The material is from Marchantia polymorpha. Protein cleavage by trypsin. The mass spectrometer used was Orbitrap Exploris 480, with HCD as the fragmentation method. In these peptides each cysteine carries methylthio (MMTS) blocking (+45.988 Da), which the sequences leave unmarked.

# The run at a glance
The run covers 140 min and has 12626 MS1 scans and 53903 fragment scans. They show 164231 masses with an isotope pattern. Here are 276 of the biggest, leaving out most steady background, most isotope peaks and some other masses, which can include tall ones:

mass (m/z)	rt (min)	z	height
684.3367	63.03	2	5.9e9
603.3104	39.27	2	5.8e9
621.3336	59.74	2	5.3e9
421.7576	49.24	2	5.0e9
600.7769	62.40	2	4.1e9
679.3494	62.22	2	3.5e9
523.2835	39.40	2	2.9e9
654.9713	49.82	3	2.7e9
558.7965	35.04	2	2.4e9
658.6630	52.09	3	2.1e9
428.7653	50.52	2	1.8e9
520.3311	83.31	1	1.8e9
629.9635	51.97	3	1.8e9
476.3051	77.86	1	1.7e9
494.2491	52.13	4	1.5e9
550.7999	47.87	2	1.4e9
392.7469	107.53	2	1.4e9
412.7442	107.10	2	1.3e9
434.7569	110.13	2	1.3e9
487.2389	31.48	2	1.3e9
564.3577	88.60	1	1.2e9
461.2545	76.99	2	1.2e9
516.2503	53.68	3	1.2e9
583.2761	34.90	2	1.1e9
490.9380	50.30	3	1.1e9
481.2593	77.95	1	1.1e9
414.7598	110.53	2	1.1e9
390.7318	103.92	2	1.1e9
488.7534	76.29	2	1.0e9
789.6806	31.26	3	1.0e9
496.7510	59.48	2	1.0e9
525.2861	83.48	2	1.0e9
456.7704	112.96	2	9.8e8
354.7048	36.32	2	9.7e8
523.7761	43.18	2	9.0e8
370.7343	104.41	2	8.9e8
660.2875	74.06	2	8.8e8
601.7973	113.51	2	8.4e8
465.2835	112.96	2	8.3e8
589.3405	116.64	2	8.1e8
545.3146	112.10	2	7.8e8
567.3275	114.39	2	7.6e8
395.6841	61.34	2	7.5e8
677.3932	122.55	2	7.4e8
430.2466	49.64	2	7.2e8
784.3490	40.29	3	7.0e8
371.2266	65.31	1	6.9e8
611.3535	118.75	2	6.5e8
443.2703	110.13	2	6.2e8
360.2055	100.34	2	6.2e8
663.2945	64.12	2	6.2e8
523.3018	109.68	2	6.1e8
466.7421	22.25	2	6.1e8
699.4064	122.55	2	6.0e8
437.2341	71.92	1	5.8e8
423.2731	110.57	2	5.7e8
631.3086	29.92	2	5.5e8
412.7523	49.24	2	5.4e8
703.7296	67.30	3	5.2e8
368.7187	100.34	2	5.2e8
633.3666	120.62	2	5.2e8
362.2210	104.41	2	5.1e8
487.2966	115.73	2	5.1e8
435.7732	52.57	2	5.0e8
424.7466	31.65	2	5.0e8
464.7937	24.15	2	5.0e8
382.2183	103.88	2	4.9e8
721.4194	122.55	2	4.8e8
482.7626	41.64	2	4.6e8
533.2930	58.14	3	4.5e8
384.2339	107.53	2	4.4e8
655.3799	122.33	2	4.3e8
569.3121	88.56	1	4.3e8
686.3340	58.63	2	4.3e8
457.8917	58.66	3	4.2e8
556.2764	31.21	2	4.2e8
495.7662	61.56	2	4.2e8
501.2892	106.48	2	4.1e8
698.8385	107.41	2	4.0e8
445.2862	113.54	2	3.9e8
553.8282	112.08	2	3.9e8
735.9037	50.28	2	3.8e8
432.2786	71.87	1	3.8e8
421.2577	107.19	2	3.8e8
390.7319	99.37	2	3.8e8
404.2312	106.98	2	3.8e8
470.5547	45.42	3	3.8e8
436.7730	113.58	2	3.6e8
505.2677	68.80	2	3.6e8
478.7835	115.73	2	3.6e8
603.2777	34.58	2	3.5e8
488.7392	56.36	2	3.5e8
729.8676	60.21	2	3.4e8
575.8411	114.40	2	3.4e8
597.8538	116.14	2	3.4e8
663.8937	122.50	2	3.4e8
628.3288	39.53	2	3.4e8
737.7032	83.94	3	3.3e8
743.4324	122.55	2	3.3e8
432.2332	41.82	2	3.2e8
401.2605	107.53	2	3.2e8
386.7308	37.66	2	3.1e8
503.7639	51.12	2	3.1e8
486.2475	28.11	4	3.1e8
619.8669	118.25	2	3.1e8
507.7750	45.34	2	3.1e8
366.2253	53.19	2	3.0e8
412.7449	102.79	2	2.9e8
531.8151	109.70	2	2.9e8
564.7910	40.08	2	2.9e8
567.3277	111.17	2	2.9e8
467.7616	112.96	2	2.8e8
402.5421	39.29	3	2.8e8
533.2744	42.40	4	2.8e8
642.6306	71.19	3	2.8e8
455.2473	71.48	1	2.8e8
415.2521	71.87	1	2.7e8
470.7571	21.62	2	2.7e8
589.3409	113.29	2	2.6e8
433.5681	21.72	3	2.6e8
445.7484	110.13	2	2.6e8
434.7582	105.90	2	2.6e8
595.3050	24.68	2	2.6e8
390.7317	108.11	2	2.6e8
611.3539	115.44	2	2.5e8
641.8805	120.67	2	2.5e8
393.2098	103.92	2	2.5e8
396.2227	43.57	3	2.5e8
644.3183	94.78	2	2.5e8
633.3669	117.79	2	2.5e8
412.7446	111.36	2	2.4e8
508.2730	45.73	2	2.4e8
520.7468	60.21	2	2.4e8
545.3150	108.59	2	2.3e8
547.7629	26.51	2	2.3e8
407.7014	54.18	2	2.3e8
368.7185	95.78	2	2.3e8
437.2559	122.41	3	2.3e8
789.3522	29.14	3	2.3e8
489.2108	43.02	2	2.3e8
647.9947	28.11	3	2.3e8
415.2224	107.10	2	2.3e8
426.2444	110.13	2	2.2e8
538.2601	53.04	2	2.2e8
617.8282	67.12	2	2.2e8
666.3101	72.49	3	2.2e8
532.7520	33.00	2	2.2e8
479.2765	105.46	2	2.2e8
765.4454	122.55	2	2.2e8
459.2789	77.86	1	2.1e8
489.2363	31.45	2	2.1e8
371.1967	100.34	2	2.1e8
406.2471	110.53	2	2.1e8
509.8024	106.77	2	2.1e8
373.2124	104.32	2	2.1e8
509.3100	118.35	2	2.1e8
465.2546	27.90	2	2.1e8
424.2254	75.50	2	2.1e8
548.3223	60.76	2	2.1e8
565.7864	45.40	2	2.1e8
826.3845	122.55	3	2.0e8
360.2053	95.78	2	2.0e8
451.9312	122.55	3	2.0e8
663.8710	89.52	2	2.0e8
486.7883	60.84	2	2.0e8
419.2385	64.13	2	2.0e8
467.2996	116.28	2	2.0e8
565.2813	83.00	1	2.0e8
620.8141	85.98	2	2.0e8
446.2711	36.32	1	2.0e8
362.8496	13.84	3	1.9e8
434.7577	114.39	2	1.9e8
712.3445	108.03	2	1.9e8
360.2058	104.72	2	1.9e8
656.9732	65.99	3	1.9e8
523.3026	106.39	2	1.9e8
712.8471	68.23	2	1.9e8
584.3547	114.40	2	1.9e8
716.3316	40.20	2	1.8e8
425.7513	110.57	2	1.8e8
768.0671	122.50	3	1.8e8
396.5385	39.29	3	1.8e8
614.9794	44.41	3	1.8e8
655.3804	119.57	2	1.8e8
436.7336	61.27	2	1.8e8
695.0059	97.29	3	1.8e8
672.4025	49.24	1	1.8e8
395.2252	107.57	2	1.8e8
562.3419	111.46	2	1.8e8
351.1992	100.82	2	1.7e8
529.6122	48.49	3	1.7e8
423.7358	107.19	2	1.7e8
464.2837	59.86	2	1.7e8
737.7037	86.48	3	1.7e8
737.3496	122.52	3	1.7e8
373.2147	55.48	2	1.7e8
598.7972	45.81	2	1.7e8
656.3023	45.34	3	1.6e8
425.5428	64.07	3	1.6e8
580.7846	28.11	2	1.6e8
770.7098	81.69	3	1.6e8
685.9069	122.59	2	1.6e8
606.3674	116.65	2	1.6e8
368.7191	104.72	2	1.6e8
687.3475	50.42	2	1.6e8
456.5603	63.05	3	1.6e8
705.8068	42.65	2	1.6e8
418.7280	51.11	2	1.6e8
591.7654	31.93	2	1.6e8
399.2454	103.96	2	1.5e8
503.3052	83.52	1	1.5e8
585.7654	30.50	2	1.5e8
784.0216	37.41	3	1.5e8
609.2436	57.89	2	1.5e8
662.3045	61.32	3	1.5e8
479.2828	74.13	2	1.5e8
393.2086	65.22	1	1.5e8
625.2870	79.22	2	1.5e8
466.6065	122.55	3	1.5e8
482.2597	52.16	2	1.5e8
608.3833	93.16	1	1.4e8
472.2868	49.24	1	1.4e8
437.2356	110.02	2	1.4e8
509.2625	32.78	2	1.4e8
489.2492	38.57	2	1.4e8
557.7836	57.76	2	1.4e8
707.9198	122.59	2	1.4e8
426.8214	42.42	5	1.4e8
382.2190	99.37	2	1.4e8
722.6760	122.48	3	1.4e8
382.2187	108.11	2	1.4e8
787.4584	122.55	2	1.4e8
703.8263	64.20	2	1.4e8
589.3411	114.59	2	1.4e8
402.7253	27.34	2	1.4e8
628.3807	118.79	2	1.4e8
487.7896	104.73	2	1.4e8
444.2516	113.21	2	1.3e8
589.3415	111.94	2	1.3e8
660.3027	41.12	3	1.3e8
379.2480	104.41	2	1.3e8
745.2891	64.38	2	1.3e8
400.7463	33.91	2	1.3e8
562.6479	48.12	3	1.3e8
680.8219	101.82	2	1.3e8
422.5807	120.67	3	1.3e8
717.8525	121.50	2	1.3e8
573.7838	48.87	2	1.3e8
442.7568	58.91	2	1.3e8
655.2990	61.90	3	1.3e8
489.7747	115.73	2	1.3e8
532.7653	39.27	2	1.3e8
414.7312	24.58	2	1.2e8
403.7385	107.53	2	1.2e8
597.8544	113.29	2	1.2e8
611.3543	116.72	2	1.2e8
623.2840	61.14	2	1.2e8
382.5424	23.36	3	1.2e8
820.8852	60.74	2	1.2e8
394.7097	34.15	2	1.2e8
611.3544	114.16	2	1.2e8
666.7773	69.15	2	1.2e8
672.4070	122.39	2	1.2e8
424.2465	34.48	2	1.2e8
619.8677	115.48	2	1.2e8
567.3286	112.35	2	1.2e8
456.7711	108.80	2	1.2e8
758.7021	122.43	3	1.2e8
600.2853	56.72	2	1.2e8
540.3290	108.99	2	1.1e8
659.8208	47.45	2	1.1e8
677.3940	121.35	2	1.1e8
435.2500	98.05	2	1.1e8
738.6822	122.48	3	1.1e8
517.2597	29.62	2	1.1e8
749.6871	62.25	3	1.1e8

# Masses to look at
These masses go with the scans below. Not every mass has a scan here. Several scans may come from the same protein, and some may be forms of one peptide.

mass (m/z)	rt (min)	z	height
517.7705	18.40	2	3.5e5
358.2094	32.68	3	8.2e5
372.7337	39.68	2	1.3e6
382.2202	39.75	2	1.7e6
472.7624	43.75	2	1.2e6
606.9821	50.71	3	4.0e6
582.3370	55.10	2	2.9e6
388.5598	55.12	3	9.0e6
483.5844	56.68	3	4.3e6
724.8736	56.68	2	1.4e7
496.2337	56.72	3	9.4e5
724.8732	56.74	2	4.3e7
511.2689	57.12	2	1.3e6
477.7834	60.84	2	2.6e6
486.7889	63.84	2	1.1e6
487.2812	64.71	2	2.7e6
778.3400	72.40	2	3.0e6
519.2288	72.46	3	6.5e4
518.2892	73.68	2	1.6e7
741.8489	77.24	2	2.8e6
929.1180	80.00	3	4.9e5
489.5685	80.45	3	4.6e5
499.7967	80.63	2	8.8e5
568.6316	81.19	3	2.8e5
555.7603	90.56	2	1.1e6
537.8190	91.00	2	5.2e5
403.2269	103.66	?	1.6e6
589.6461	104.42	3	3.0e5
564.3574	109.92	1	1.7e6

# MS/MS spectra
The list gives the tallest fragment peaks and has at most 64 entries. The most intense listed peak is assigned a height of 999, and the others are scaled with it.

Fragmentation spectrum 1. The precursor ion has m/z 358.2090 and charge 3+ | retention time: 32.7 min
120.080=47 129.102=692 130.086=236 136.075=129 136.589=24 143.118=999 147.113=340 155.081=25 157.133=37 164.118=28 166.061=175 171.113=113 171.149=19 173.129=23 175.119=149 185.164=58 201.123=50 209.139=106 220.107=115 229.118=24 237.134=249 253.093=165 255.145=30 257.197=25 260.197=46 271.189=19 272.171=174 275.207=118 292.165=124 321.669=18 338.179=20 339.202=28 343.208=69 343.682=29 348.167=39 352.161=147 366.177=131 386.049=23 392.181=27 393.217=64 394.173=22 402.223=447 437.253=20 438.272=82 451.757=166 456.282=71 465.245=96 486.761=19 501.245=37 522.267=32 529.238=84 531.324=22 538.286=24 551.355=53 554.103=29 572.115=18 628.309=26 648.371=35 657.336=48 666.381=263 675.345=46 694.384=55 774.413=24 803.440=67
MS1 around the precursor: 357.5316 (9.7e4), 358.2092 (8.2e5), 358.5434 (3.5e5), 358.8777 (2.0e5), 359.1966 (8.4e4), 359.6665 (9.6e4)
Annotated peaks: 129.102 (y1-H2O+); 130.086 (y1-NH3+); 136.075 (imm. Y); 143.118 (a2+); 147.113 (y1+); 171.113 (b2+); 201.123 (internal-DI-CO); 209.139 (internal-VH-CO); 229.118 (internal-DI); 237.134 (internal-VH); 253.093 (internal-HD); 257.197 (y2-H2O+); 275.207 (y2+); 292.165 (internal-YK); 339.202 (y8+++); 352.161 (internal-VHD); 366.177 (internal-HDI); 392.181 (internal-DIY); 393.217 (y6-H2O++); 402.223 (y6++); 438.272 (y3+); 451.757 (y7++); 465.245 (internal-LVHD); 522.267 (b5+); 529.238 (internal-HDIY); 551.355 (y4+); 648.371 (y5-H2O+); 666.381 (y5+); 803.440 (y6+)
Top hit: GLVHDIYKK
Estimated confidence: 0.99
From: Uncharacterized protein (AXG93_399s1250, A0A176WL04)

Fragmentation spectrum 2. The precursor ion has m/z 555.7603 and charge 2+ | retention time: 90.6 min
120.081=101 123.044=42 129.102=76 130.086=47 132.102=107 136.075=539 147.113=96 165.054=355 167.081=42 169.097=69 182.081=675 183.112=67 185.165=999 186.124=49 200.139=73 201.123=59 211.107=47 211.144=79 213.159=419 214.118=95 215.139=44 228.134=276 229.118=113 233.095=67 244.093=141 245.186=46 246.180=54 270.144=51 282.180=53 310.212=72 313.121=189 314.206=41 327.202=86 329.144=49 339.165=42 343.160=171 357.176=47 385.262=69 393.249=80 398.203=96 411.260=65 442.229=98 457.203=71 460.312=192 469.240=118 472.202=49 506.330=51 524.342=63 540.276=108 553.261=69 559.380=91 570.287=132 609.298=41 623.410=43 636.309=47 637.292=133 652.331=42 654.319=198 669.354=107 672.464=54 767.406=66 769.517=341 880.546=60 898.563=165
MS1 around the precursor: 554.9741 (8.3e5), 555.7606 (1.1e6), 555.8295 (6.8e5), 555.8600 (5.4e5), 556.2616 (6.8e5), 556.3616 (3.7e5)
Annotated peaks: 136.075 (imm. Y); 182.081 (y1+); 200.139 (a2+); 211.107 (b2-NH3+); 228.134 (b2+); 313.121 (y2+); 327.202 (b3+); 329.144 (internal-NVD); 339.165 (internal-QVE-H2O); 343.160 (internal-VDQ); 357.176 (internal-QVE); 442.229 (b4+); 457.203 (internal-NVDQ); 472.202 (internal-DQVE); 553.261 (b5-NH3+); 570.287 (b5+); 652.331 (b6-NH3+); 669.354 (b6+)
Top hit: INVDQVEMY
Estimated confidence: 0.99
From: Uncharacterized protein (AXG93_399s1250, A0A176WL04)

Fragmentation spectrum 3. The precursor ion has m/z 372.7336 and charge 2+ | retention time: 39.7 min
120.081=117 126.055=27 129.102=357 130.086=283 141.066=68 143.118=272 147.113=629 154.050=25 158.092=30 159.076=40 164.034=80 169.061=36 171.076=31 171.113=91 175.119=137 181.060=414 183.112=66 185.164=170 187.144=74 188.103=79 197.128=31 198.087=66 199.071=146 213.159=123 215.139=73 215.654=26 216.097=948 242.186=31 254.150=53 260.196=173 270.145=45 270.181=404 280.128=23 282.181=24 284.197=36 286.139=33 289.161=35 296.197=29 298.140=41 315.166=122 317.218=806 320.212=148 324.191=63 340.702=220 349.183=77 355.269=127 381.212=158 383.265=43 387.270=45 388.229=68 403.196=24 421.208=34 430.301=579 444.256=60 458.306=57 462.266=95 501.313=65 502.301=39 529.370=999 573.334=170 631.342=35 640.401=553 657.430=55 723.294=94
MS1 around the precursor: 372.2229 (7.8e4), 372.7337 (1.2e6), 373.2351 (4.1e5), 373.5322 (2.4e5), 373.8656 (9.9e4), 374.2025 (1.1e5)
Annotated peaks: 129.102 (y1-H2O+); 130.086 (y1-NH3+); 143.118 (internal-IG-CO); 147.113 (y1+); 171.113 (internal-IG); 185.164 (internal-VI-CO); 188.103 (a2+); 198.087 (b2-H2O+); 199.071 (b2-NH3+); 213.159 (internal-VI); 215.654 (y4++); 216.097 (b2+); 242.186 (y2-H2O+); 260.196 (y2+); 270.181 (internal-VIG); 284.197 (internal-IGL); 298.140 (b3-NH3+); 315.166 (b3+); 317.218 (y3+); 383.265 (internal-VIGL); 430.301 (y4+); 529.370 (y5+); 640.401 (y6-NH3+); 657.430 (y6+)
Top hit: SQVIGLK
Estimated confidence: 0.99
From: Uncharacterized protein (AXG93_399s1250, A0A176WL04)

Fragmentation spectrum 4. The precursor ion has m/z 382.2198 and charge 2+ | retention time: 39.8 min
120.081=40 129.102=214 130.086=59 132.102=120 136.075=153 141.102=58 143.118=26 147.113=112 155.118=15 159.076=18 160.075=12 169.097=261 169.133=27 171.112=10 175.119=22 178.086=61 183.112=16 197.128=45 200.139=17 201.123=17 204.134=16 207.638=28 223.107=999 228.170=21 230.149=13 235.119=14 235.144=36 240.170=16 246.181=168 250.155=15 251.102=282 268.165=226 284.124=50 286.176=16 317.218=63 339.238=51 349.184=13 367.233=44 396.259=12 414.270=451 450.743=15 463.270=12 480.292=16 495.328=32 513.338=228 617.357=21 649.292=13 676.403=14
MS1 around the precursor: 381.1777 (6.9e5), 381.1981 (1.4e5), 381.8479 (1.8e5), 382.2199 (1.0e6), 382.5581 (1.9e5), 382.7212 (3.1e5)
Annotated peaks: 129.102 (y1-H2O+); 130.086 (y1-NH3+); 136.075 (imm. Y); 141.102 (internal-PA-CO); 143.118 (internal-AV-CO); 147.113 (y1+); 169.097 (internal-PA); 169.133 (internal-VP-CO); 171.112 (internal-AV); 197.128 (internal-VP); 207.638 (y4++); 223.107 (a2+); 228.170 (y2-H2O+); 246.181 (y2+); 251.102 (b2+); 268.165 (internal-VPA); 317.218 (y3+); 367.233 (internal-VPAV); 396.259 (y4-H2O+); 414.270 (y4+); 513.338 (y5+); 676.403 (y6+)
Top hit: SYVPAVK
Estimated confidence: 0.99
From: Uncharacterized protein (AXG93_399s1250, A0A176WL04)

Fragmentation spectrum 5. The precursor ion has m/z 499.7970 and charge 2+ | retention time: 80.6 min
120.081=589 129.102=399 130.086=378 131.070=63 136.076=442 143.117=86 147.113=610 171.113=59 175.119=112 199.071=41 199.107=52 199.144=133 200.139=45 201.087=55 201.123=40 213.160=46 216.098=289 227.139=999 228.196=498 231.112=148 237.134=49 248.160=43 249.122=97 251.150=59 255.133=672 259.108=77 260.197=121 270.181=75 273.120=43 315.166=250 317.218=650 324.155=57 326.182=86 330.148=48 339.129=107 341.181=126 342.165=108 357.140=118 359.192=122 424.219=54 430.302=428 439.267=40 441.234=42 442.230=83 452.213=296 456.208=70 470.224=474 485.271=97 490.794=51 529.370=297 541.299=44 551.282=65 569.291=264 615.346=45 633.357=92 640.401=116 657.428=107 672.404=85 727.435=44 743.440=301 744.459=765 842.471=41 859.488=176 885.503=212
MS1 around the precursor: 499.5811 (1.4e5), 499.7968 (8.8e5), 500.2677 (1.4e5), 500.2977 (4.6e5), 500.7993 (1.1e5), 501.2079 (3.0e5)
Compared with scan 3, this peptide measures about 254.13 Da heavier. Shared peaks include scan 3's y1+, y2+, y3+, y4+, y5+ and y6+. Moved by the same mass: that scan's b2+ to 470.224 (b4+ here), b3+ to 569.291 (b5+ here).
Annotated peaks: 129.102 (y1-H2O+); 130.086 (y1-NH3+); 143.117 (internal-IG-CO); 147.113 (y1+); 171.113 (internal-IG); 213.160 (internal-VI); 216.098 (internal-SQ); 227.139 (a2+); 255.133 (b2+); 260.197 (y2+); 270.181 (internal-VIG); 315.166 (internal-SQV); 317.218 (y3+); 324.155 (b3-H2O+); 342.165 (b3+); 430.302 (y4+); 442.230 (a4+); 452.213 (b4-H2O+); 470.224 (b4+); 490.794 (precursor-H2O++); 529.370 (y5+); 541.299 (a5+); 551.282 (b5-H2O+); 569.291 (b5+); 640.401 (y6-NH3+); 657.428 (y6+); 727.435 (y7-NH3+); 744.459 (y7+); 859.488 (y8+)
Top hit: [+26.0157]-LDSQVIGLK
Estimated confidence: 0.90
From: Uncharacterized protein (AXG93_399s1250, A0A176WL04)

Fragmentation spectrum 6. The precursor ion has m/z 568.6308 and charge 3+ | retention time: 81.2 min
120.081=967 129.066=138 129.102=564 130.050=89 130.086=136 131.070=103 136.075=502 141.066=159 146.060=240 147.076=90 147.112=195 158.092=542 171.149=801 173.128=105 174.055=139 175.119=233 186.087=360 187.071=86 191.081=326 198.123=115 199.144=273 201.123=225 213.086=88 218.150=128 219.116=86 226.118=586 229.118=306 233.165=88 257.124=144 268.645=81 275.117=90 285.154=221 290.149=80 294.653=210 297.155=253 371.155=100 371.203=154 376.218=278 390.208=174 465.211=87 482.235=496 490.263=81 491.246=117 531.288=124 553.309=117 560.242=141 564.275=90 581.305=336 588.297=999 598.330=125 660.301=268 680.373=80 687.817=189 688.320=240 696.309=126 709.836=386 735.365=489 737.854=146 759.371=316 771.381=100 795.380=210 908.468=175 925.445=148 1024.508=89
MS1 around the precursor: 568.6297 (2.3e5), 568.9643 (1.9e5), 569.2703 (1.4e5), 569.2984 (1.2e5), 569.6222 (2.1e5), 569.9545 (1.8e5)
Annotated peaks: 120.081 (imm. F); 129.102 (y1-H2O+); 130.086 (y1-NH3+); 147.112 (y1+); 171.149 (a2+); 199.144 (b2+); 201.123 (y2-NH3+); 218.150 (y2+); 257.124 (internal-QAG); 285.154 (internal-GQV); 294.653 (y6++); 297.155 (internal-PQA); 371.155 (internal-PDSA); 376.218 (y4+); 482.235 (internal-PQAGQ); 491.246 (y5+); 581.305 (internal-PQAGQV); 588.297 (y6+); 680.373 (b7+); 735.365 (y7+); 925.445 (y8+); 1024.508 (y9+)
Top hit: VVPQAGQVW[+3.9949]FPDSAAK
Estimated confidence: 0.90
From: Uncharacterized protein (AXG93_399s1250, A0A176WL04)

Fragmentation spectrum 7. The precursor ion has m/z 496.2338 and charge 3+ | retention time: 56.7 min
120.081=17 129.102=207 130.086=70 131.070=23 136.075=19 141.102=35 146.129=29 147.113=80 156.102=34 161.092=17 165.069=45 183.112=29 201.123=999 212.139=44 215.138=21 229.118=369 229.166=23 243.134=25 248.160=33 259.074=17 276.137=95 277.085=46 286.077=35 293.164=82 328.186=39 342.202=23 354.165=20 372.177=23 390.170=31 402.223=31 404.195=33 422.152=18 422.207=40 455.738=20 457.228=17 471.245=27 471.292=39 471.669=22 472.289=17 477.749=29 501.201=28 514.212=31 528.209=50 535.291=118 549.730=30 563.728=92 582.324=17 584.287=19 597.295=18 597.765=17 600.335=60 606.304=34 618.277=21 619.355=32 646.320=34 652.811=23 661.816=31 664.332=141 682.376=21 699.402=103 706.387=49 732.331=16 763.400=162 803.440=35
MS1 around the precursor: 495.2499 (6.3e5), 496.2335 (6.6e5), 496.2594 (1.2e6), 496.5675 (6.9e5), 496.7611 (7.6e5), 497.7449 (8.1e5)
Annotated peaks: 129.102 (y1-H2O+); 130.086 (y1-NH3+); 147.113 (y1+); 248.160 (y2+); 259.074 (b2-NH3+); 597.295 (y12-H2O++); 606.304 (y12++); 661.816 (y13-NH3++)
Top hit: M[+15.9949]QAADAQTALAITK and a calcium ion in place of two protons (+37.947 Da), position not fixed by the fragments
Estimated confidence: 0.40
Could also be: other, 0.60
From: Uncharacterized protein (AXG93_399s1250, A0A176WL04), if the peptide is right

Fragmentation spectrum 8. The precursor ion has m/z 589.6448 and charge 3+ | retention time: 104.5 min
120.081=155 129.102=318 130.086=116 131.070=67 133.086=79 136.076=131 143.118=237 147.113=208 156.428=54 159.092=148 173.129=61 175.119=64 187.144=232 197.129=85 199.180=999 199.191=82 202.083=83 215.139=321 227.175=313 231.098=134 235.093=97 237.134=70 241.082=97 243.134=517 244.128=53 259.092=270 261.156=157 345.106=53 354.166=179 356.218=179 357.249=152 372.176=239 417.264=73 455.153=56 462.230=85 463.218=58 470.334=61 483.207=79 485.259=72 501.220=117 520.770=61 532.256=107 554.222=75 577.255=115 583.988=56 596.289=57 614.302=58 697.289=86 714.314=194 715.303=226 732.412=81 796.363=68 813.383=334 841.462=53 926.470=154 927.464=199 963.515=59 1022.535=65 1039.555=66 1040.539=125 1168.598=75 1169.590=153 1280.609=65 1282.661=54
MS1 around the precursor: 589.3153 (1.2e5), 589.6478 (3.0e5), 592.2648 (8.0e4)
Annotated peaks: none
Top hit: unknown

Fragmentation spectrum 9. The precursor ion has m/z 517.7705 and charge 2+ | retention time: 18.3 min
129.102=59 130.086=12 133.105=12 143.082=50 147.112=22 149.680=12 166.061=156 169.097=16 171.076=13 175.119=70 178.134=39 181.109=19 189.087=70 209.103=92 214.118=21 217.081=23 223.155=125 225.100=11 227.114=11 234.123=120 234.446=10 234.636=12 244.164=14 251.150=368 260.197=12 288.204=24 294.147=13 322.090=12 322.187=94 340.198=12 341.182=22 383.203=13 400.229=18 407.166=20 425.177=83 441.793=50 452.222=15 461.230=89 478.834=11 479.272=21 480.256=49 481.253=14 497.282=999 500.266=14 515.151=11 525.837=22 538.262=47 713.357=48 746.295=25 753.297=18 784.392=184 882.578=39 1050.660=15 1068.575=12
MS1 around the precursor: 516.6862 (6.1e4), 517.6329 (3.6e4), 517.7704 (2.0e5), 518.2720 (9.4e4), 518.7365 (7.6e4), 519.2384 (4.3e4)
Annotated peaks: 175.119 (y1+); 181.109 (internal-HA-CO); 189.087 (internal-TD-CO); 209.103 (internal-HA); 217.081 (internal-TD); 223.155 (a2+); 251.150 (b2+); 322.187 (b3+); 383.203 (y3-NH3+); 400.229 (y3+); 425.177 (internal-HATD); 452.222 (y8-H2O++); 461.230 (y8++); 479.272 (y4-H2O+); 480.256 (y4-NH3+); 497.282 (y4+); 538.262 (b5+); 713.357 (y6+); 784.392 (y7+)
Top hit: LHATDPPQR
Estimated confidence: 0.99
From: Uncharacterized protein (AXG93_399s1250, A0A176WL04)

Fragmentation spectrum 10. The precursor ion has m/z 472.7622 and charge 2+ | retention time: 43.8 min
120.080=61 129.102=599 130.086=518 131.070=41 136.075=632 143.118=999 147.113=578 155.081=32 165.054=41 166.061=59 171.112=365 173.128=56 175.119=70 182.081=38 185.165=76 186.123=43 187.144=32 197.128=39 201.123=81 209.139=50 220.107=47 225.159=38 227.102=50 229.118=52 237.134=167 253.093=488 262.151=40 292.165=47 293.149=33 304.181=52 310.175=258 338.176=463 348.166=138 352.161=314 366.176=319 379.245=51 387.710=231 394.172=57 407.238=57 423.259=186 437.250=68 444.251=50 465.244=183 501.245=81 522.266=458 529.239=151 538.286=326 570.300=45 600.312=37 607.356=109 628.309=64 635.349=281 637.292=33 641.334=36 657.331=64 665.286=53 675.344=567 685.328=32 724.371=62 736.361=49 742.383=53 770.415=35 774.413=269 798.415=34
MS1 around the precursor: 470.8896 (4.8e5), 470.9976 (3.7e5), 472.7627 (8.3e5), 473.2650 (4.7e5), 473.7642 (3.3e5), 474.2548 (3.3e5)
Compared with scan 1, this peptide measures about 128.10 Da lighter. Shared peaks include scan 1's b2+, b5+ and y1+. Moved by the same mass, divided by the ion's charge: that scan's y3+ to 310.175 (y2+ here), y4+ to 423.259 (y3+ here), y5+ to 538.286 (y4+ here), y6+ to 675.344 (y5+ here), y6++ to 338.176 (y5++ here).
Annotated peaks: 129.102 (y1-H2O+); 130.086 (y1-NH3+); 136.075 (imm. Y); 143.118 (a2+); 147.113 (y1+); 171.112 (b2+); 201.123 (internal-DI-CO); 209.139 (internal-VH-CO); 229.118 (internal-DI); 237.134 (internal-VH); 253.093 (internal-HD); 292.165 (y2-H2O+); 293.149 (y2-NH3+); 310.175 (y2+); 338.176 (y5++); 352.161 (internal-VHD); 366.176 (internal-HDI); 379.245 (a4+); 387.710 (y6++); 407.238 (b4+); 423.259 (y3+); 444.251 (y7++); 465.244 (internal-LVHD); 522.266 (b5+); 529.239 (internal-HDIY); 538.286 (y4+); 607.356 (a6+); 635.349 (b6+); 657.331 (y5-H2O+); 675.344 (y5+); 770.415 (a7+); 774.413 (y6+); 798.415 (b7+)
Top hit: GLVHDIYK
Estimated confidence: 0.99
From: Uncharacterized protein (AXG93_399s1250, A0A176WL04)

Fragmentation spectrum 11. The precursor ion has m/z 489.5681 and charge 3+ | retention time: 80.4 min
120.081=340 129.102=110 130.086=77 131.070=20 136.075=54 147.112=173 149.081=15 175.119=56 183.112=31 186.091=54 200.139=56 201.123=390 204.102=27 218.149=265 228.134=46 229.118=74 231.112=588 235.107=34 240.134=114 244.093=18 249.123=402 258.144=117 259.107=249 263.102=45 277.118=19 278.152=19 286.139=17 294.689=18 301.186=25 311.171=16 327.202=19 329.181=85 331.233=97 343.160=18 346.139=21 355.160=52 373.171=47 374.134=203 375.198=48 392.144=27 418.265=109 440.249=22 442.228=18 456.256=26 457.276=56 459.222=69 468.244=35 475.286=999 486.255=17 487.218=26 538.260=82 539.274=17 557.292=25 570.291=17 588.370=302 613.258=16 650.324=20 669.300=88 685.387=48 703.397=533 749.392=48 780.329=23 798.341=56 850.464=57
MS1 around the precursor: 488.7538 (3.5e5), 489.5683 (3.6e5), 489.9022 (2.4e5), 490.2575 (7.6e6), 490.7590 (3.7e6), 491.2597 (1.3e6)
Compared with scan 2, this peptide measures about 356.18 Da heavier. Shared peaks include that scan's b2+, b3+, b4+ and b5+. Shifted by that mass: that scan's y1+ to 538.260 (y4+ here), y2+ to 669.300 (y5+ here).
Annotated peaks: 136.075 (imm. Y); 175.119 (y1+); 200.139 (a2+); 228.134 (b2+); 327.202 (b3+); 375.198 (y3+); 442.228 (b4+); 538.260 (y4+); 570.291 (b5+); 669.300 (y5+); 780.329 (y6-H2O+); 798.341 (y6+)
Top hit: INVDQVEMYAER
Estimated confidence: 0.90
From: Uncharacterized protein (AXG93_399s1250, A0A176WL04)
Probably co-isolated: EFDLGSLAK [z=2] - 147.112 (y1+); 218.149 (y2+); 277.118 (b2+); 331.233 (y3+); 392.144 (b3+); 418.265 (y4+); 475.286 (y5+); 588.370 (y6+); 703.397 (y7+); 850.464 (y8+)

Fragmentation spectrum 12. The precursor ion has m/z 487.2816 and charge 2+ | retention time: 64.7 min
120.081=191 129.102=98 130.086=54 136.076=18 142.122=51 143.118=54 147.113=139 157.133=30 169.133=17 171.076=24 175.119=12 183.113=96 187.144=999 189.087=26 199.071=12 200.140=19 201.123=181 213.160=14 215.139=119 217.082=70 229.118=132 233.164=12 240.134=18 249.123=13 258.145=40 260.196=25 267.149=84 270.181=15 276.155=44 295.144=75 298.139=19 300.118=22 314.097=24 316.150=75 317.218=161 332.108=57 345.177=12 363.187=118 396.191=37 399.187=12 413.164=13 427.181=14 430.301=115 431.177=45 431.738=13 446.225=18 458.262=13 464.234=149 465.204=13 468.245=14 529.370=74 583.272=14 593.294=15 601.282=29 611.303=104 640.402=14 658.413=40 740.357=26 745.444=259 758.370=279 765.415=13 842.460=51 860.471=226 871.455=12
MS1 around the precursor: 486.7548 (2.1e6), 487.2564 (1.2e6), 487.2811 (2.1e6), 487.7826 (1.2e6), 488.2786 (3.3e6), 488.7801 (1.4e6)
Against scan 5, the neutral mass is about 25.03 Da lighter. Shared peaks include scan 5's y1+, y2+, y3+, y4+ and y5+.
Annotated peaks: 129.102 (y1-H2O+); 130.086 (y1-NH3+); 147.113 (y1+); 201.123 (a2+); 229.118 (b2+); 260.196 (y2+); 270.181 (internal-VIG); 298.139 (b3-H2O+); 314.097 (internal-DSQ[+0.9840]-H2O); 316.150 (b3+); 317.218 (y3+); 332.108 (internal-DSQ[+0.9840]); 427.181 (b4-H2O+); 430.301 (y4+); 431.177 (internal-DSQ[+0.9840]V); 529.370 (y5+); 658.413 (y6+); 745.444 (y7+); 842.460 (y8-H2O+); 860.471 (y8+)
Top hit: LDSQ[+0.9840]VIGLK
Estimated confidence: 0.99
From: Uncharacterized protein (AXG93_399s1250, A0A176WL04)

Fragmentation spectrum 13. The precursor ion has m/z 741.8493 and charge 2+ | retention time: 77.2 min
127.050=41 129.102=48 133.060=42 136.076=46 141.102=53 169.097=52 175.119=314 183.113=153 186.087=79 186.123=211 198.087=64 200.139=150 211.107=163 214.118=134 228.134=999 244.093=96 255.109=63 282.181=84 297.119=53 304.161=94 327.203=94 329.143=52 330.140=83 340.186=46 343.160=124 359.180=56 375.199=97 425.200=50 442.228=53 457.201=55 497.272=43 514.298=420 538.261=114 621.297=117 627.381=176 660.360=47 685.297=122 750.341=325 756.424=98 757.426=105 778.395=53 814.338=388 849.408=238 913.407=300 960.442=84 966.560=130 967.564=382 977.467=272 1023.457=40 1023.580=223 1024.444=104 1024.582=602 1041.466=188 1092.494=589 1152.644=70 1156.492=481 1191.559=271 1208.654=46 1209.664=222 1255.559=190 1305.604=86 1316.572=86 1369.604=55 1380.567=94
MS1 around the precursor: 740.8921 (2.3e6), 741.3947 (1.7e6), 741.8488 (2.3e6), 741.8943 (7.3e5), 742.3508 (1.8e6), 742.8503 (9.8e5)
Compared with scan 11, this peptide measures about 16.00 Da heavier. The peaks in common include that scan's b2+, b3+, b4+, y1+, y3+ and y4+. Moved by the same mass: that scan's y5+ to 685.297, y6+ to 814.338.
Annotated peaks: 136.076 (imm. Y); 175.119 (y1+); 200.139 (a2+); 211.107 (b2-NH3+); 228.134 (b2+); 304.161 (y2+); 327.203 (b3+); 329.143 (internal-NVD); 343.160 (internal-VDQ); 375.199 (y3+); 425.200 (b4-NH3+); 442.228 (b4+); 457.201 (internal-NVDQ); 538.261 (y4+); 621.297 (y5-CH4SO+); 685.297 (y5+); 750.341 (y6-CH4SO+); 814.338 (y6+); 849.408 (y7-CH4SO+); 913.407 (y7+); 977.467 (y8-CH4SO+); 1023.457 (y8-H2O+); 1024.444 (y8-NH3+); 1041.466 (y8+); 1092.494 (y9-CH4SO+); 1156.492 (y9+); 1191.559 (y10-CH4SO+); 1255.559 (y10+); 1305.604 (y11-CH4SO+); 1369.604 (y11+)
Top hit: INVDQVEM[+15.9949]YAER
Estimated confidence: 0.99
From: Uncharacterized protein (AXG93_399s1250, A0A176WL04)

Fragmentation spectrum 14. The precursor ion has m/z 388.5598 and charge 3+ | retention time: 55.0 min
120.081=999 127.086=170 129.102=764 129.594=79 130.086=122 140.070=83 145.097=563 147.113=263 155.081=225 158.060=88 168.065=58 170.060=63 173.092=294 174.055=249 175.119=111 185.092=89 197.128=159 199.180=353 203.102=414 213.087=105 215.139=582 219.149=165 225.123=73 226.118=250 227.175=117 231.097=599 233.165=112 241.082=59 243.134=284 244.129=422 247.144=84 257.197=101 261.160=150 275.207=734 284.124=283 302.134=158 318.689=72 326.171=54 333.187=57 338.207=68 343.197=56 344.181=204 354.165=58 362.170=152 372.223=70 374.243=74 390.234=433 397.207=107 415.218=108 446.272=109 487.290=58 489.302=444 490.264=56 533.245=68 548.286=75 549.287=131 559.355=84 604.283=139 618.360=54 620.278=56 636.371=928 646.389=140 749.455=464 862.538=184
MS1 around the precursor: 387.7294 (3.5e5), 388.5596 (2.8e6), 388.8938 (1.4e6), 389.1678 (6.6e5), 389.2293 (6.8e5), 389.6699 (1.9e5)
Annotated peaks: 120.081 (imm. F); 129.102 (y1-H2O+); 129.594 (y2-NH3++); 130.086 (y1-NH3+); 145.097 (a2+); 147.113 (y1+); 155.081 (b2-H2O+); 173.092 (b2+); 199.180 (internal-LI-CO); 203.102 (internal-TE-CO); 213.087 (internal-TE-H2O); 215.139 (internal-EL-CO); 219.149 (internal-FV-CO); 225.123 (internal-EL-H2O); 227.175 (internal-LI); 231.097 (internal-TE); 233.165 (internal-IF-CO); 243.134 (internal-EL); 244.129 (internal-DK); 247.144 (internal-FV); 257.197 (y2-H2O+); 261.160 (internal-IF); 275.207 (y2+); 284.124 (b3-H2O+); 302.134 (b3+); 318.689 (y5++); 326.171 (internal-TEL-H2O); 343.197 (internal-VDK); 344.181 (internal-TEL); 362.170 (internal-FVD); 372.223 (y3-H2O+); 374.243 (internal-LIF); 390.234 (y3+); 397.207 (b4-H2O+); 415.218 (b4+); 487.290 (y8-H2O++); 489.302 (y4+); 490.264 (internal-FVDK); 618.360 (y5-H2O+); 636.371 (y5+); 749.455 (y6+); 862.538 (y7+)
Top hit: ATELIFVDKK
Estimated confidence: 0.99
From: Uncharacterized protein (AXG93_399s1250, A0A176WL04)
Probably co-isolated: MSILGTR [z=2] - 175.119 (y1+); 333.187 (y3+); 446.272 (y4+); 559.355 (y5+); 646.389 (y6+)

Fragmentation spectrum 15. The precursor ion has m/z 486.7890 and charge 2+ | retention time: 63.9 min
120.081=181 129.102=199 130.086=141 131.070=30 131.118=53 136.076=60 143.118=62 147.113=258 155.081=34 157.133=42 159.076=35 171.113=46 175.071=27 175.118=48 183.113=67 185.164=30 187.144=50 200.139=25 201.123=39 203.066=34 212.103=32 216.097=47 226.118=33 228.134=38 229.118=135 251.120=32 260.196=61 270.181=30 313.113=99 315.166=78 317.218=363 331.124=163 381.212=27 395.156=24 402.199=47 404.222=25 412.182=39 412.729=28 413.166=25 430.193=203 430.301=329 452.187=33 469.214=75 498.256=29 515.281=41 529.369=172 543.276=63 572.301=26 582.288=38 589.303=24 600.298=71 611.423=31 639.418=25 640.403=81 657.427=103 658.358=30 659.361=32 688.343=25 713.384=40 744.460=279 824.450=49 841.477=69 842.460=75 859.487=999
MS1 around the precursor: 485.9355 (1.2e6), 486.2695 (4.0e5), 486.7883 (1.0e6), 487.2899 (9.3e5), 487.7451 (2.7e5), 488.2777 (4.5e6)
Relative to scan 12, the neutral mass is about 0.99 Da lighter. Shared peaks include that scan's b2+, y1+, y2+, y3+, y4+ and y5+. Moved by the same mass: scan 12's y6+ to 657.427, y7+ to 744.460, y8+ to 859.487.
Annotated peaks: 129.102 (y1-H2O+); 130.086 (y1-NH3+); 143.118 (internal-IG-CO); 147.113 (y1+); 171.113 (internal-IG); 175.071 (internal-DS-CO); 200.139 (internal-QV-CO); 201.123 (a2+); 203.066 (internal-DS); 216.097 (internal-SQ); 228.134 (internal-QV); 229.118 (b2+); 260.196 (y2+); 270.181 (internal-VIG); 313.113 (internal-DSQ-H2O); 315.166 (internal-SQV); 317.218 (y3+); 331.124 (internal-DSQ); 430.193 (internal-DSQV); 430.301 (y4+); 515.281 (a5+); 529.369 (y5+); 543.276 (b5+); 640.403 (y6-NH3+); 657.427 (y6+); 713.384 (b7+); 744.460 (y7+); 841.477 (y8-H2O+); 842.460 (y8-NH3+); 859.487 (y8+)
Top hit: LDSQVIGLK
Estimated confidence: 0.99
From: Uncharacterized protein (AXG93_399s1250, A0A176WL04)

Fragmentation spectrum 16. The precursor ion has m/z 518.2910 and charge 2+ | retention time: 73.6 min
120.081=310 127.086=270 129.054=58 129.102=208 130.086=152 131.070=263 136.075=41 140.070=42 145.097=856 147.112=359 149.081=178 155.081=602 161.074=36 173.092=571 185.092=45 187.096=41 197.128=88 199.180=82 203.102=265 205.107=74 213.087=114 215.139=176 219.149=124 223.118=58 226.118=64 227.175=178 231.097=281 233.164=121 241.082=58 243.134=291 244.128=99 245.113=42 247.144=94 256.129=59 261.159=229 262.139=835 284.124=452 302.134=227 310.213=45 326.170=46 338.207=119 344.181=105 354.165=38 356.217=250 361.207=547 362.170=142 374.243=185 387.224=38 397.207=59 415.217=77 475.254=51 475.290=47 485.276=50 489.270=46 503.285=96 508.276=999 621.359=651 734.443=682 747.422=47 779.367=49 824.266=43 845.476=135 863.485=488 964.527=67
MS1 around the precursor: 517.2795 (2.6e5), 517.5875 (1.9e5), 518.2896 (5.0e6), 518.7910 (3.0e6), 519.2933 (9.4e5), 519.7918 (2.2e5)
Against scan 14, the neutral mass is about 128.09 Da lighter. Recurring here: that scan's b2+, b3+, b4+ and y1+. Moved by the same mass: scan 14's y3+ to 262.139 (y2+ here), y4+ to 361.207 (y3+ here), y5+ to 508.276 (y4+ here), y6+ to 621.359 (y5+ here), y7+ to 734.443 (y6+ here).
Annotated peaks: 120.081 (imm. F); 129.102 (y1-H2O+); 130.086 (y1-NH3+); 145.097 (a2+); 147.112 (y1+); 155.081 (b2-H2O+); 173.092 (b2+); 199.180 (internal-LI-CO); 203.102 (internal-TE-CO); 213.087 (internal-TE-H2O); 215.139 (internal-EL-CO); 219.149 (internal-FV-CO); 227.175 (internal-LI); 231.097 (internal-TE); 233.164 (internal-IF-CO); 243.134 (internal-EL); 244.128 (y2-H2O+); 245.113 (y2-NH3+); 247.144 (internal-FV); 261.159 (internal-IF); 262.139 (y2+); 284.124 (b3-H2O+); 302.134 (b3+); 338.207 (internal-ELI-H2O); 344.181 (y3-NH3+); 356.217 (internal-ELI); 361.207 (y3+); 362.170 (internal-FVD); 374.243 (internal-LIF); 387.224 (a4+); 397.207 (b4-H2O+); 415.217 (b4+); 475.254 (internal-IFVD); 503.285 (internal-ELIF); 508.276 (y4+); 621.359 (y5+); 734.443 (y6+); 845.476 (y7-H2O+); 863.485 (y7+); 964.527 (y8+)
Top hit: ATELIFVDK
Estimated confidence: 0.99
From: Uncharacterized protein (AXG93_399s1250, A0A176WL04)

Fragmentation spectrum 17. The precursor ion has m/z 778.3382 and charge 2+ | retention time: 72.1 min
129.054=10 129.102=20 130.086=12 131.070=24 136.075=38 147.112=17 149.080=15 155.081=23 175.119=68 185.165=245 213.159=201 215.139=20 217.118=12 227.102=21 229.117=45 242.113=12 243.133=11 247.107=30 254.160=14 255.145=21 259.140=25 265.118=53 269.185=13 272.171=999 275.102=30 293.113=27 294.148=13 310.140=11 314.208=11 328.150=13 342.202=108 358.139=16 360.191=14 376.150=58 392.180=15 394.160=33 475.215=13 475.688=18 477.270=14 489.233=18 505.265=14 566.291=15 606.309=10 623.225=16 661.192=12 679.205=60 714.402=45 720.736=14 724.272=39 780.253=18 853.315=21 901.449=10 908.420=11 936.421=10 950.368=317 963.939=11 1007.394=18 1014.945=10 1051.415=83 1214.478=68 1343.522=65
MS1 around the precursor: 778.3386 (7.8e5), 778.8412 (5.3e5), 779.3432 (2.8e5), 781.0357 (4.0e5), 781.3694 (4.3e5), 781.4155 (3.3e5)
Annotated peaks: 136.075 (imm. Y); 175.119 (y1+); 185.165 (a2+); 213.159 (b2+); 227.102 (internal-PE); 229.117 (internal-VE); 247.107 (internal-YT-H2O); 254.160 (y2-H2O+); 255.145 (y2-NH3+); 265.118 (internal-YT); 272.171 (y2+); 275.102 (internal-EY-H2O); 293.113 (internal-EY); 310.140 (internal-TPE-H2O); 314.208 (a3+); 328.150 (internal-TPE); 342.202 (b3+); 376.150 (internal-EYT-H2O); 392.180 (internal-VEY); 394.160 (internal-EYT); 475.688 (y8++); 477.270 (a4+); 505.265 (b4+); 606.309 (b5+); 623.225 (y5+); 679.205 (internal-PETSCD); 724.272 (y6+); 853.315 (y7+); 950.368 (y8+); 1051.415 (y9+); 1214.478 (y10+); 1343.522 (y11+)
Top hit: LVEYTPETSCDPR
Estimated confidence: 0.99
From: Uncharacterized protein (AXG93_399s1250, A0A176WL04)

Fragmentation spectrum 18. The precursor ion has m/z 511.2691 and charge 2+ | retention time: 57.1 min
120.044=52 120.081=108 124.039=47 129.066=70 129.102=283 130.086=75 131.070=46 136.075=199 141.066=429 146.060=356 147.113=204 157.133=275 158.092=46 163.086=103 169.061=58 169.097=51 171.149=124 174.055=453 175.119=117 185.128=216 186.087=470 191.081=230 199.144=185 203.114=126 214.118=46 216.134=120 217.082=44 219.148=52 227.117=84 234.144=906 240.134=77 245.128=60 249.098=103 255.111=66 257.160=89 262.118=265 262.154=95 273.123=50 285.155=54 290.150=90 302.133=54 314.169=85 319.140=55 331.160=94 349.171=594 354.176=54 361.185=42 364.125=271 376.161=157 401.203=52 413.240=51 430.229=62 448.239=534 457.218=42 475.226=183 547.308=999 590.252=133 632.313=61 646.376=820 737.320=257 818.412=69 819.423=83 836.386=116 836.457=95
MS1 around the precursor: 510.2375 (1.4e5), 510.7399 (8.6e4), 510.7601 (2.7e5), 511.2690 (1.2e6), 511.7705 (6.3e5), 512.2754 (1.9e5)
Annotated peaks: 129.066 (internal-GA); 129.102 (y1-H2O+); 130.086 (y1-NH3+); 147.113 (y1+); 158.092 (a3+); 171.149 (internal-VV-CO); 186.087 (b3+); 199.144 (internal-VV); 216.134 (y2-H2O+); 234.144 (y2+); 262.118 (internal-AW[+3.9949]); 262.154 (internal-W[+3.9949]V-CO); 290.150 (internal-W[+3.9949]V); 302.133 (internal-VDS); 314.169 (internal-VVD); 319.140 (internal-GAW[+3.9949]); 331.160 (y3-H2O+); 349.171 (y3+); 361.185 (internal-AW[+3.9949]V); 376.161 (b4+); 401.203 (internal-VVDS); 413.240 (internal-VVVD); 430.229 (y4-H2O+); 448.239 (y4+); 457.218 (b5-H2O+); 475.226 (b5+); 547.308 (y5+); 646.376 (y6+); 819.423 (y7-NH3+); 836.457 (y7+)
Top hit: GGAW[+3.9949]VVVDSK
Estimated confidence: 0.90
From: Uncharacterized protein (AXG93_399s1250, A0A176WL04)

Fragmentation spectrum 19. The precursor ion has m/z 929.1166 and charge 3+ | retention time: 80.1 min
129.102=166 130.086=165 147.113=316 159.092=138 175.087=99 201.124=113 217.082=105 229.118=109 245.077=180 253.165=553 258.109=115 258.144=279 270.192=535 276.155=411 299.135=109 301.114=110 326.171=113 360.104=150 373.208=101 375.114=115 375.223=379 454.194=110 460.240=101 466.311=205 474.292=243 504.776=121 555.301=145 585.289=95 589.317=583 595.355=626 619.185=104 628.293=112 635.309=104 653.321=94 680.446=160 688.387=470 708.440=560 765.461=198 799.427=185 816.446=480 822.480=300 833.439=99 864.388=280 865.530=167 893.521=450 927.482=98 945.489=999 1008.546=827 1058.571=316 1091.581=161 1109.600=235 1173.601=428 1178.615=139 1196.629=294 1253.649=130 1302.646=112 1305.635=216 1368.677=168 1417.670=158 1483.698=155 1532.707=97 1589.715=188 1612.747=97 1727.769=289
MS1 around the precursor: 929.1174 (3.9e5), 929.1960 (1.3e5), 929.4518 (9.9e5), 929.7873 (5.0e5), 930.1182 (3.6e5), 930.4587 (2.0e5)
Annotated peaks: 129.102 (y1-H2O+); 130.086 (y1-NH3+); 147.113 (y1+); 201.124 (internal-VE-CO); 217.082 (internal-DT); 229.118 (internal-VE); 245.077 (internal-DE); 253.165 (b2-NH3+); 258.109 (internal-EQ); 258.144 (y2-H2O+); 270.192 (b2+); 276.155 (y2+); 301.114 (internal-GGAD); 326.171 (internal-PVE); 360.104 (internal-DDE); 375.114 (internal-SGDD); 375.223 (y3+); 466.311 (b4+); 474.292 (y4+); 504.776 (b10++); 555.301 (b11++); 589.317 (y5+); 595.355 (b5+); 680.446 (a6+); 688.387 (y6+); 708.440 (b6+); 765.461 (b7+); 816.446 (y7+); 822.480 (b8+); 864.388 (b17++); 865.530 (a9+); 893.521 (b9+); 927.482 (y8-H2O+); 945.489 (y8+); 1008.546 (b10+); 1058.571 (y9+); 1091.581 (b11-H2O+); 1109.600 (b11+); 1173.601 (y10+); 1178.615 (b12-H2O+); 1196.629 (b12+); 1253.649 (b13+); 1302.646 (y11+); 1368.677 (b14+); 1417.670 (y12+); 1483.698 (b15+); 1532.707 (y13+); 1589.715 (y14+); 1612.747 (b16+); 1727.769 (b17+)
Top hit: LRPVEIGGADTSGDDEDIEQVDVVEK
Estimated confidence: 0.99
From: Uncharacterized protein (AXG93_399s1250, A0A176WL04)

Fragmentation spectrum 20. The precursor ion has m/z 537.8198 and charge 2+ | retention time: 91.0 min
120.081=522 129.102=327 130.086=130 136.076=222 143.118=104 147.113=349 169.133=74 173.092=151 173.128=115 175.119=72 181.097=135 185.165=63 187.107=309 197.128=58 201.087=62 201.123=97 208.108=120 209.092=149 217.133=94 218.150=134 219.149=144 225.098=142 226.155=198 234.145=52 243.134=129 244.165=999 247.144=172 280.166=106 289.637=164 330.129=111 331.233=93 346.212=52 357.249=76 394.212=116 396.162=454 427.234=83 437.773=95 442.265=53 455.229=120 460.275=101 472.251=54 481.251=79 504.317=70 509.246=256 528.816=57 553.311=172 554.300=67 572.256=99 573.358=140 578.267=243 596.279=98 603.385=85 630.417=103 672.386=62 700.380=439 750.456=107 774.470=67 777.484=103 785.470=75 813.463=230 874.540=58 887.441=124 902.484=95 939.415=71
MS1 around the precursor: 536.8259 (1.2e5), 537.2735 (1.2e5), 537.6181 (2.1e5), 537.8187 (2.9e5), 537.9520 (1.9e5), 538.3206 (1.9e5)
Annotated peaks: 120.081 (imm. F); 129.102 (y1-H2O+); 130.086 (y1-NH3+); 147.113 (y1+); 208.108 (b2-H2O+); 209.092 (b2-NH3+); 226.155 (y2-H2O+); 244.165 (y2+); 346.212 (internal-VFV); 357.249 (y3+); 394.212 (internal-FVF); 455.229 (b4-NH3+); 472.251 (b4+); 504.317 (y4+); 528.816 (precursor-H2O++); 553.311 (b5-H2O+); 554.300 (b5-NH3+); 603.385 (y5+); 700.380 (b6-H2O+); 750.456 (y6+); 813.463 (b7-H2O+)
Top hit: QPVFVFIPK
Estimated confidence: 0.99
From: Uncharacterized protein (AXG93_399s1250, A0A176WL04)

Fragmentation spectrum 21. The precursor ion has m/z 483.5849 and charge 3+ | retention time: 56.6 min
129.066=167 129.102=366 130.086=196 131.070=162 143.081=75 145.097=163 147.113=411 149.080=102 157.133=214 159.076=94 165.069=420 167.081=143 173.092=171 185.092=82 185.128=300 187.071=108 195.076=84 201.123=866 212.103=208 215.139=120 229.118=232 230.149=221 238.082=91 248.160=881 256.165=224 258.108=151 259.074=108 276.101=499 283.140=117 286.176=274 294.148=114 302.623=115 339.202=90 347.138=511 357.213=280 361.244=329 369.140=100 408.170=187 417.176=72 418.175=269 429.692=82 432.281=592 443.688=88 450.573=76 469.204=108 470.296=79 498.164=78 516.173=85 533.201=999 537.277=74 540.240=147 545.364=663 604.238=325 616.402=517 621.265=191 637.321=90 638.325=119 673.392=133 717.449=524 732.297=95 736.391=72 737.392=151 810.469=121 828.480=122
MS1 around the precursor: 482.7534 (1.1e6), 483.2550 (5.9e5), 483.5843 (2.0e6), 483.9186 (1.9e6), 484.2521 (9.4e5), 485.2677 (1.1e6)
Annotated peaks: 129.102 (y1-H2O+); 130.086 (y1-NH3+); 143.081 (internal-AA); 145.097 (internal-TA-CO); 147.113 (y1+); 157.133 (internal-AL-CO); 159.076 (internal-AD-CO); 173.092 (internal-TA); 185.128 (internal-AL); 187.071 (internal-AD); 212.103 (b2-CH4SO+); 215.139 (internal-IT); 230.149 (y2-H2O+); 248.160 (y2+); 256.165 (internal-ALA); 258.108 (internal-AAD); 259.074 (b2-NH3+); 276.101 (b2+); 283.140 (b3-CH4SO+); 286.176 (internal-TAL); 347.138 (b3+); 357.213 (internal-TALA); 361.244 (y3+); 418.175 (b4+); 432.281 (y4+); 469.204 (b5-CH4SO+); 516.173 (b5-NH3+); 533.201 (b5+); 540.240 (b6-CH4SO+); 545.364 (y5+); 604.238 (b6+); 616.402 (y6+); 717.449 (y7+); 732.297 (b7+); 828.480 (y8-NH3+)
Top hit: M[+15.9949]QAADAQTALAITK
Estimated confidence: 0.99
From: Uncharacterized protein (AXG93_399s1250, A0A176WL04)

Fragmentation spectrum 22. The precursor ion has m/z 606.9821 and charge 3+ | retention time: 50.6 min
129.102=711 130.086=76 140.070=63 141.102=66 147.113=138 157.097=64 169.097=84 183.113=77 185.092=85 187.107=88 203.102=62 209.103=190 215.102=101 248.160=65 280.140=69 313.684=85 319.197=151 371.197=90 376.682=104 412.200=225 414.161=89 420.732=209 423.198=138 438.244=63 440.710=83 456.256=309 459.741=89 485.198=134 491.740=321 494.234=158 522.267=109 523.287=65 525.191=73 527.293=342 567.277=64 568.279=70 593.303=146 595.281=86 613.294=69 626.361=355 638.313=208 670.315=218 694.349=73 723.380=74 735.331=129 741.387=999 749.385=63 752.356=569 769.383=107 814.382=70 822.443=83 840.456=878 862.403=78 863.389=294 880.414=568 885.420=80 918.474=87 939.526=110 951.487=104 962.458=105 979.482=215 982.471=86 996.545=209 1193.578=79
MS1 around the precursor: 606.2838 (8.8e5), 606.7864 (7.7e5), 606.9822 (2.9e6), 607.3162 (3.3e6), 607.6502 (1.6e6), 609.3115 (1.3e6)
Annotated peaks: 129.102 (y1-H2O+); 130.086 (y1-NH3+); 147.113 (y1+); 157.097 (internal-GV); 183.113 (a2+); 185.092 (internal-PS); 187.107 (internal-VD-CO); 209.103 (internal-AH); 215.102 (internal-VD); 248.160 (y2+); 280.140 (internal-AHA); 313.684 (y6++); 319.197 (y3+); 371.197 (y7++); 376.682 (b7++); 412.200 (b8++); 414.161 (internal-PSDN); 420.732 (y8++); 423.198 (internal-DVAH); 438.244 (y4-H2O+); 440.710 (b9++); 456.256 (y4+); 485.198 (internal-PSDNA); 523.287 (b5+); 527.293 (y5+); 626.361 (y6+); 638.313 (b6+); 723.380 (y7-H2O+); 735.331 (b7-NH3+); 741.387 (y7+); 752.356 (b7+); 822.443 (y8-H2O+); 840.456 (y8+); 862.403 (b9-H2O+); 863.389 (b9-NH3+); 880.414 (b9+); 939.526 (y9+); 951.487 (a10+); 962.458 (b10-NH3+); 979.482 (b10+); 996.545 (y10+); 1193.578 (b12+)
Top hit: [-17.0265]-QVKPSDNAGVVDVAHATK
Estimated confidence: 0.99
From: Uncharacterized protein (AXG93_399s1250, A0A176WL04)

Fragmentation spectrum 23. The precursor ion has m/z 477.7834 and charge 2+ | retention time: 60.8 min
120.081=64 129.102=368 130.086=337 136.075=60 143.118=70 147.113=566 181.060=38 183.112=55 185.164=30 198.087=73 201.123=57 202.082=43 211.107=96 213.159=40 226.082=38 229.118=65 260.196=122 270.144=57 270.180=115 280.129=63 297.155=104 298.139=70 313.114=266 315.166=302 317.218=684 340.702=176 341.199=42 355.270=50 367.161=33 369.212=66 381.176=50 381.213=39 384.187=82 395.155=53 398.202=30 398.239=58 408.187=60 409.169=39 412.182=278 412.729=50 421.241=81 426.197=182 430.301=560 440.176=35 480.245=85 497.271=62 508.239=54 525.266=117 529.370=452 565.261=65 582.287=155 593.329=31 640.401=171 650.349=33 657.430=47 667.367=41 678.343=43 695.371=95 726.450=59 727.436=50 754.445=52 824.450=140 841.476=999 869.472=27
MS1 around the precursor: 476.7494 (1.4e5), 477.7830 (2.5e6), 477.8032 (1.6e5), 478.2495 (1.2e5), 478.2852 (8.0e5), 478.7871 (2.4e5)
Relative to scan 15, the neutral mass is about 18.01 Da lighter. Shared peaks include that scan's b2+, y1+, y2+, y3+, y4+, y5+ and y6+. Shifted by that mass: that scan's b5+ to 525.266, b7+ to 695.371, y7+ to 726.450, y8+ to 841.476.
Annotated peaks: 129.102 (y1-H2O+); 130.086 (y1-NH3+); 147.113 (y1+); 185.164 (internal-VI-CO); 198.087 (internal-S[-18.0106]Q); 201.123 (a2+); 211.107 (b2-H2O+); 213.159 (internal-VI); 229.118 (b2+); 260.196 (y2+); 270.144 (a3+); 270.180 (internal-VIG); 280.129 (b3-H2O+); 297.155 (internal-S[-18.0106]QV); 298.139 (b3+); 313.114 (internal-DS[-18.0106]Q); 317.218 (y3+); 398.202 (a4+); 398.239 (internal-QVIG); 408.187 (b4-H2O+); 409.169 (b4-NH3+); 412.182 (internal-DS[-18.0106]QV); 412.729 (y8-NH3++); 421.241 (y8++); 426.197 (b4+); 430.301 (y4+); 497.271 (a5+); 508.239 (b5-NH3+); 525.266 (b5+); 529.370 (y5+); 640.401 (y6-NH3+); 657.430 (y6+); 678.343 (b7-NH3+); 695.371 (b7+); 726.450 (y7+); 824.450 (y8-NH3+); 841.476 (y8+)
Top hit: LDS[-18.0106]QVIGLK
Estimated confidence: 0.70
Could also be: LD[-18.0106]SQVIGLK, 0.20
Too few site-determining ions to place the modification firmly.
From: Uncharacterized protein (AXG93_399s1250, A0A176WL04)

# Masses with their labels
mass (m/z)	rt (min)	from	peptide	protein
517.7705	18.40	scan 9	LHATDPPQR	Uncharacterized protein (A0A176WL04)
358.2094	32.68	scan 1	GLVHDIYKK	Uncharacterized protein (A0A176WL04)
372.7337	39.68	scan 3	SQVIGLK	Uncharacterized protein (A0A176WL04)
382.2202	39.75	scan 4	SYVPAVK	Uncharacterized protein (A0A176WL04)
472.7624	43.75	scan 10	GLVHDIYK	Uncharacterized protein (A0A176WL04)
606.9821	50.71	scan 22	[-17.0265]-QVKPSDNAGVVDVAHATK	Uncharacterized protein (A0A176WL04)
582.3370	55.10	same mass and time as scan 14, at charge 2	ATELIFVDKK	Uncharacterized protein (A0A176WL04)
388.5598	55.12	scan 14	ATELIFVDKK	Uncharacterized protein (A0A176WL04)
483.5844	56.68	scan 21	M[+15.9949]QAADAQTALAITK	Uncharacterized protein (A0A176WL04)
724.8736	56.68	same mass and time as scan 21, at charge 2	M[+15.9949]QAADAQTALAITK	Uncharacterized protein (A0A176WL04)
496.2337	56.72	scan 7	M[+15.9949]QAADAQTALAITK plus a calcium ion in place of two protons (+37.947 Da), site not determined (only a guess)	Uncharacterized protein (A0A176WL04), if the peptide is right
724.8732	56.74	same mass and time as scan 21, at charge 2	M[+15.9949]QAADAQTALAITK	Uncharacterized protein (A0A176WL04)
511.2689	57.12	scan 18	GGAW[+3.9949]VVVDSK	Uncharacterized protein (A0A176WL04)
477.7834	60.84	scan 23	LDS[-18.0106]QVIGLK (site uncertain)	Uncharacterized protein (A0A176WL04)
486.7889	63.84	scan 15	LDSQVIGLK	Uncharacterized protein (A0A176WL04)
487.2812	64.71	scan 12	LDSQ[+0.9840]VIGLK	Uncharacterized protein (A0A176WL04)
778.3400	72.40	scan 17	LVEYTPETSCDPR	Uncharacterized protein (A0A176WL04)
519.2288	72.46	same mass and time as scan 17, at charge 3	LVEYTPETSCDPR	Uncharacterized protein (A0A176WL04)
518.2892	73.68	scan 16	ATELIFVDK	Uncharacterized protein (A0A176WL04)
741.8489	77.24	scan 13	INVDQVEM[+15.9949]YAER	Uncharacterized protein (A0A176WL04)
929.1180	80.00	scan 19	LRPVEIGGADTSGDDEDIEQVDVVEK	Uncharacterized protein (A0A176WL04)
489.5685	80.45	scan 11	INVDQVEMYAER	Uncharacterized protein (A0A176WL04)
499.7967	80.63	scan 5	[+26.0157]-LDSQVIGLK	Uncharacterized protein (A0A176WL04)
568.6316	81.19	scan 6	VVPQAGQVW[+3.9949]FPDSAAK	Uncharacterized protein (A0A176WL04)
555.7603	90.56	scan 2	INVDQVEMY	Uncharacterized protein (A0A176WL04)
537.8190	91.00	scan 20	QPVFVFIPK	Uncharacterized protein (A0A176WL04)
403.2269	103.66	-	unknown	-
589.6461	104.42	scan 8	unknown	-
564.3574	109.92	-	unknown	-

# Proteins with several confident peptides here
- Scans 1, 2, 3, 4, 5, 6, 9, 10, 11, 12, 13, 14, 15, 16, 17, 18, 19, 20, 21, 22 and 23: 17 peptides of Uncharacterized protein (AXG93_399s1250, A0A176WL04). These scans cover residues 1311-1328, 1362-1387, 1390-1398, 1529-1538, 1799-1805, 1812-1833, 1905-1920, 1971-1979, 1985-2006, 2035-2043 and 2046-2059 of its 2243 residues. Scan 7 may belong here too.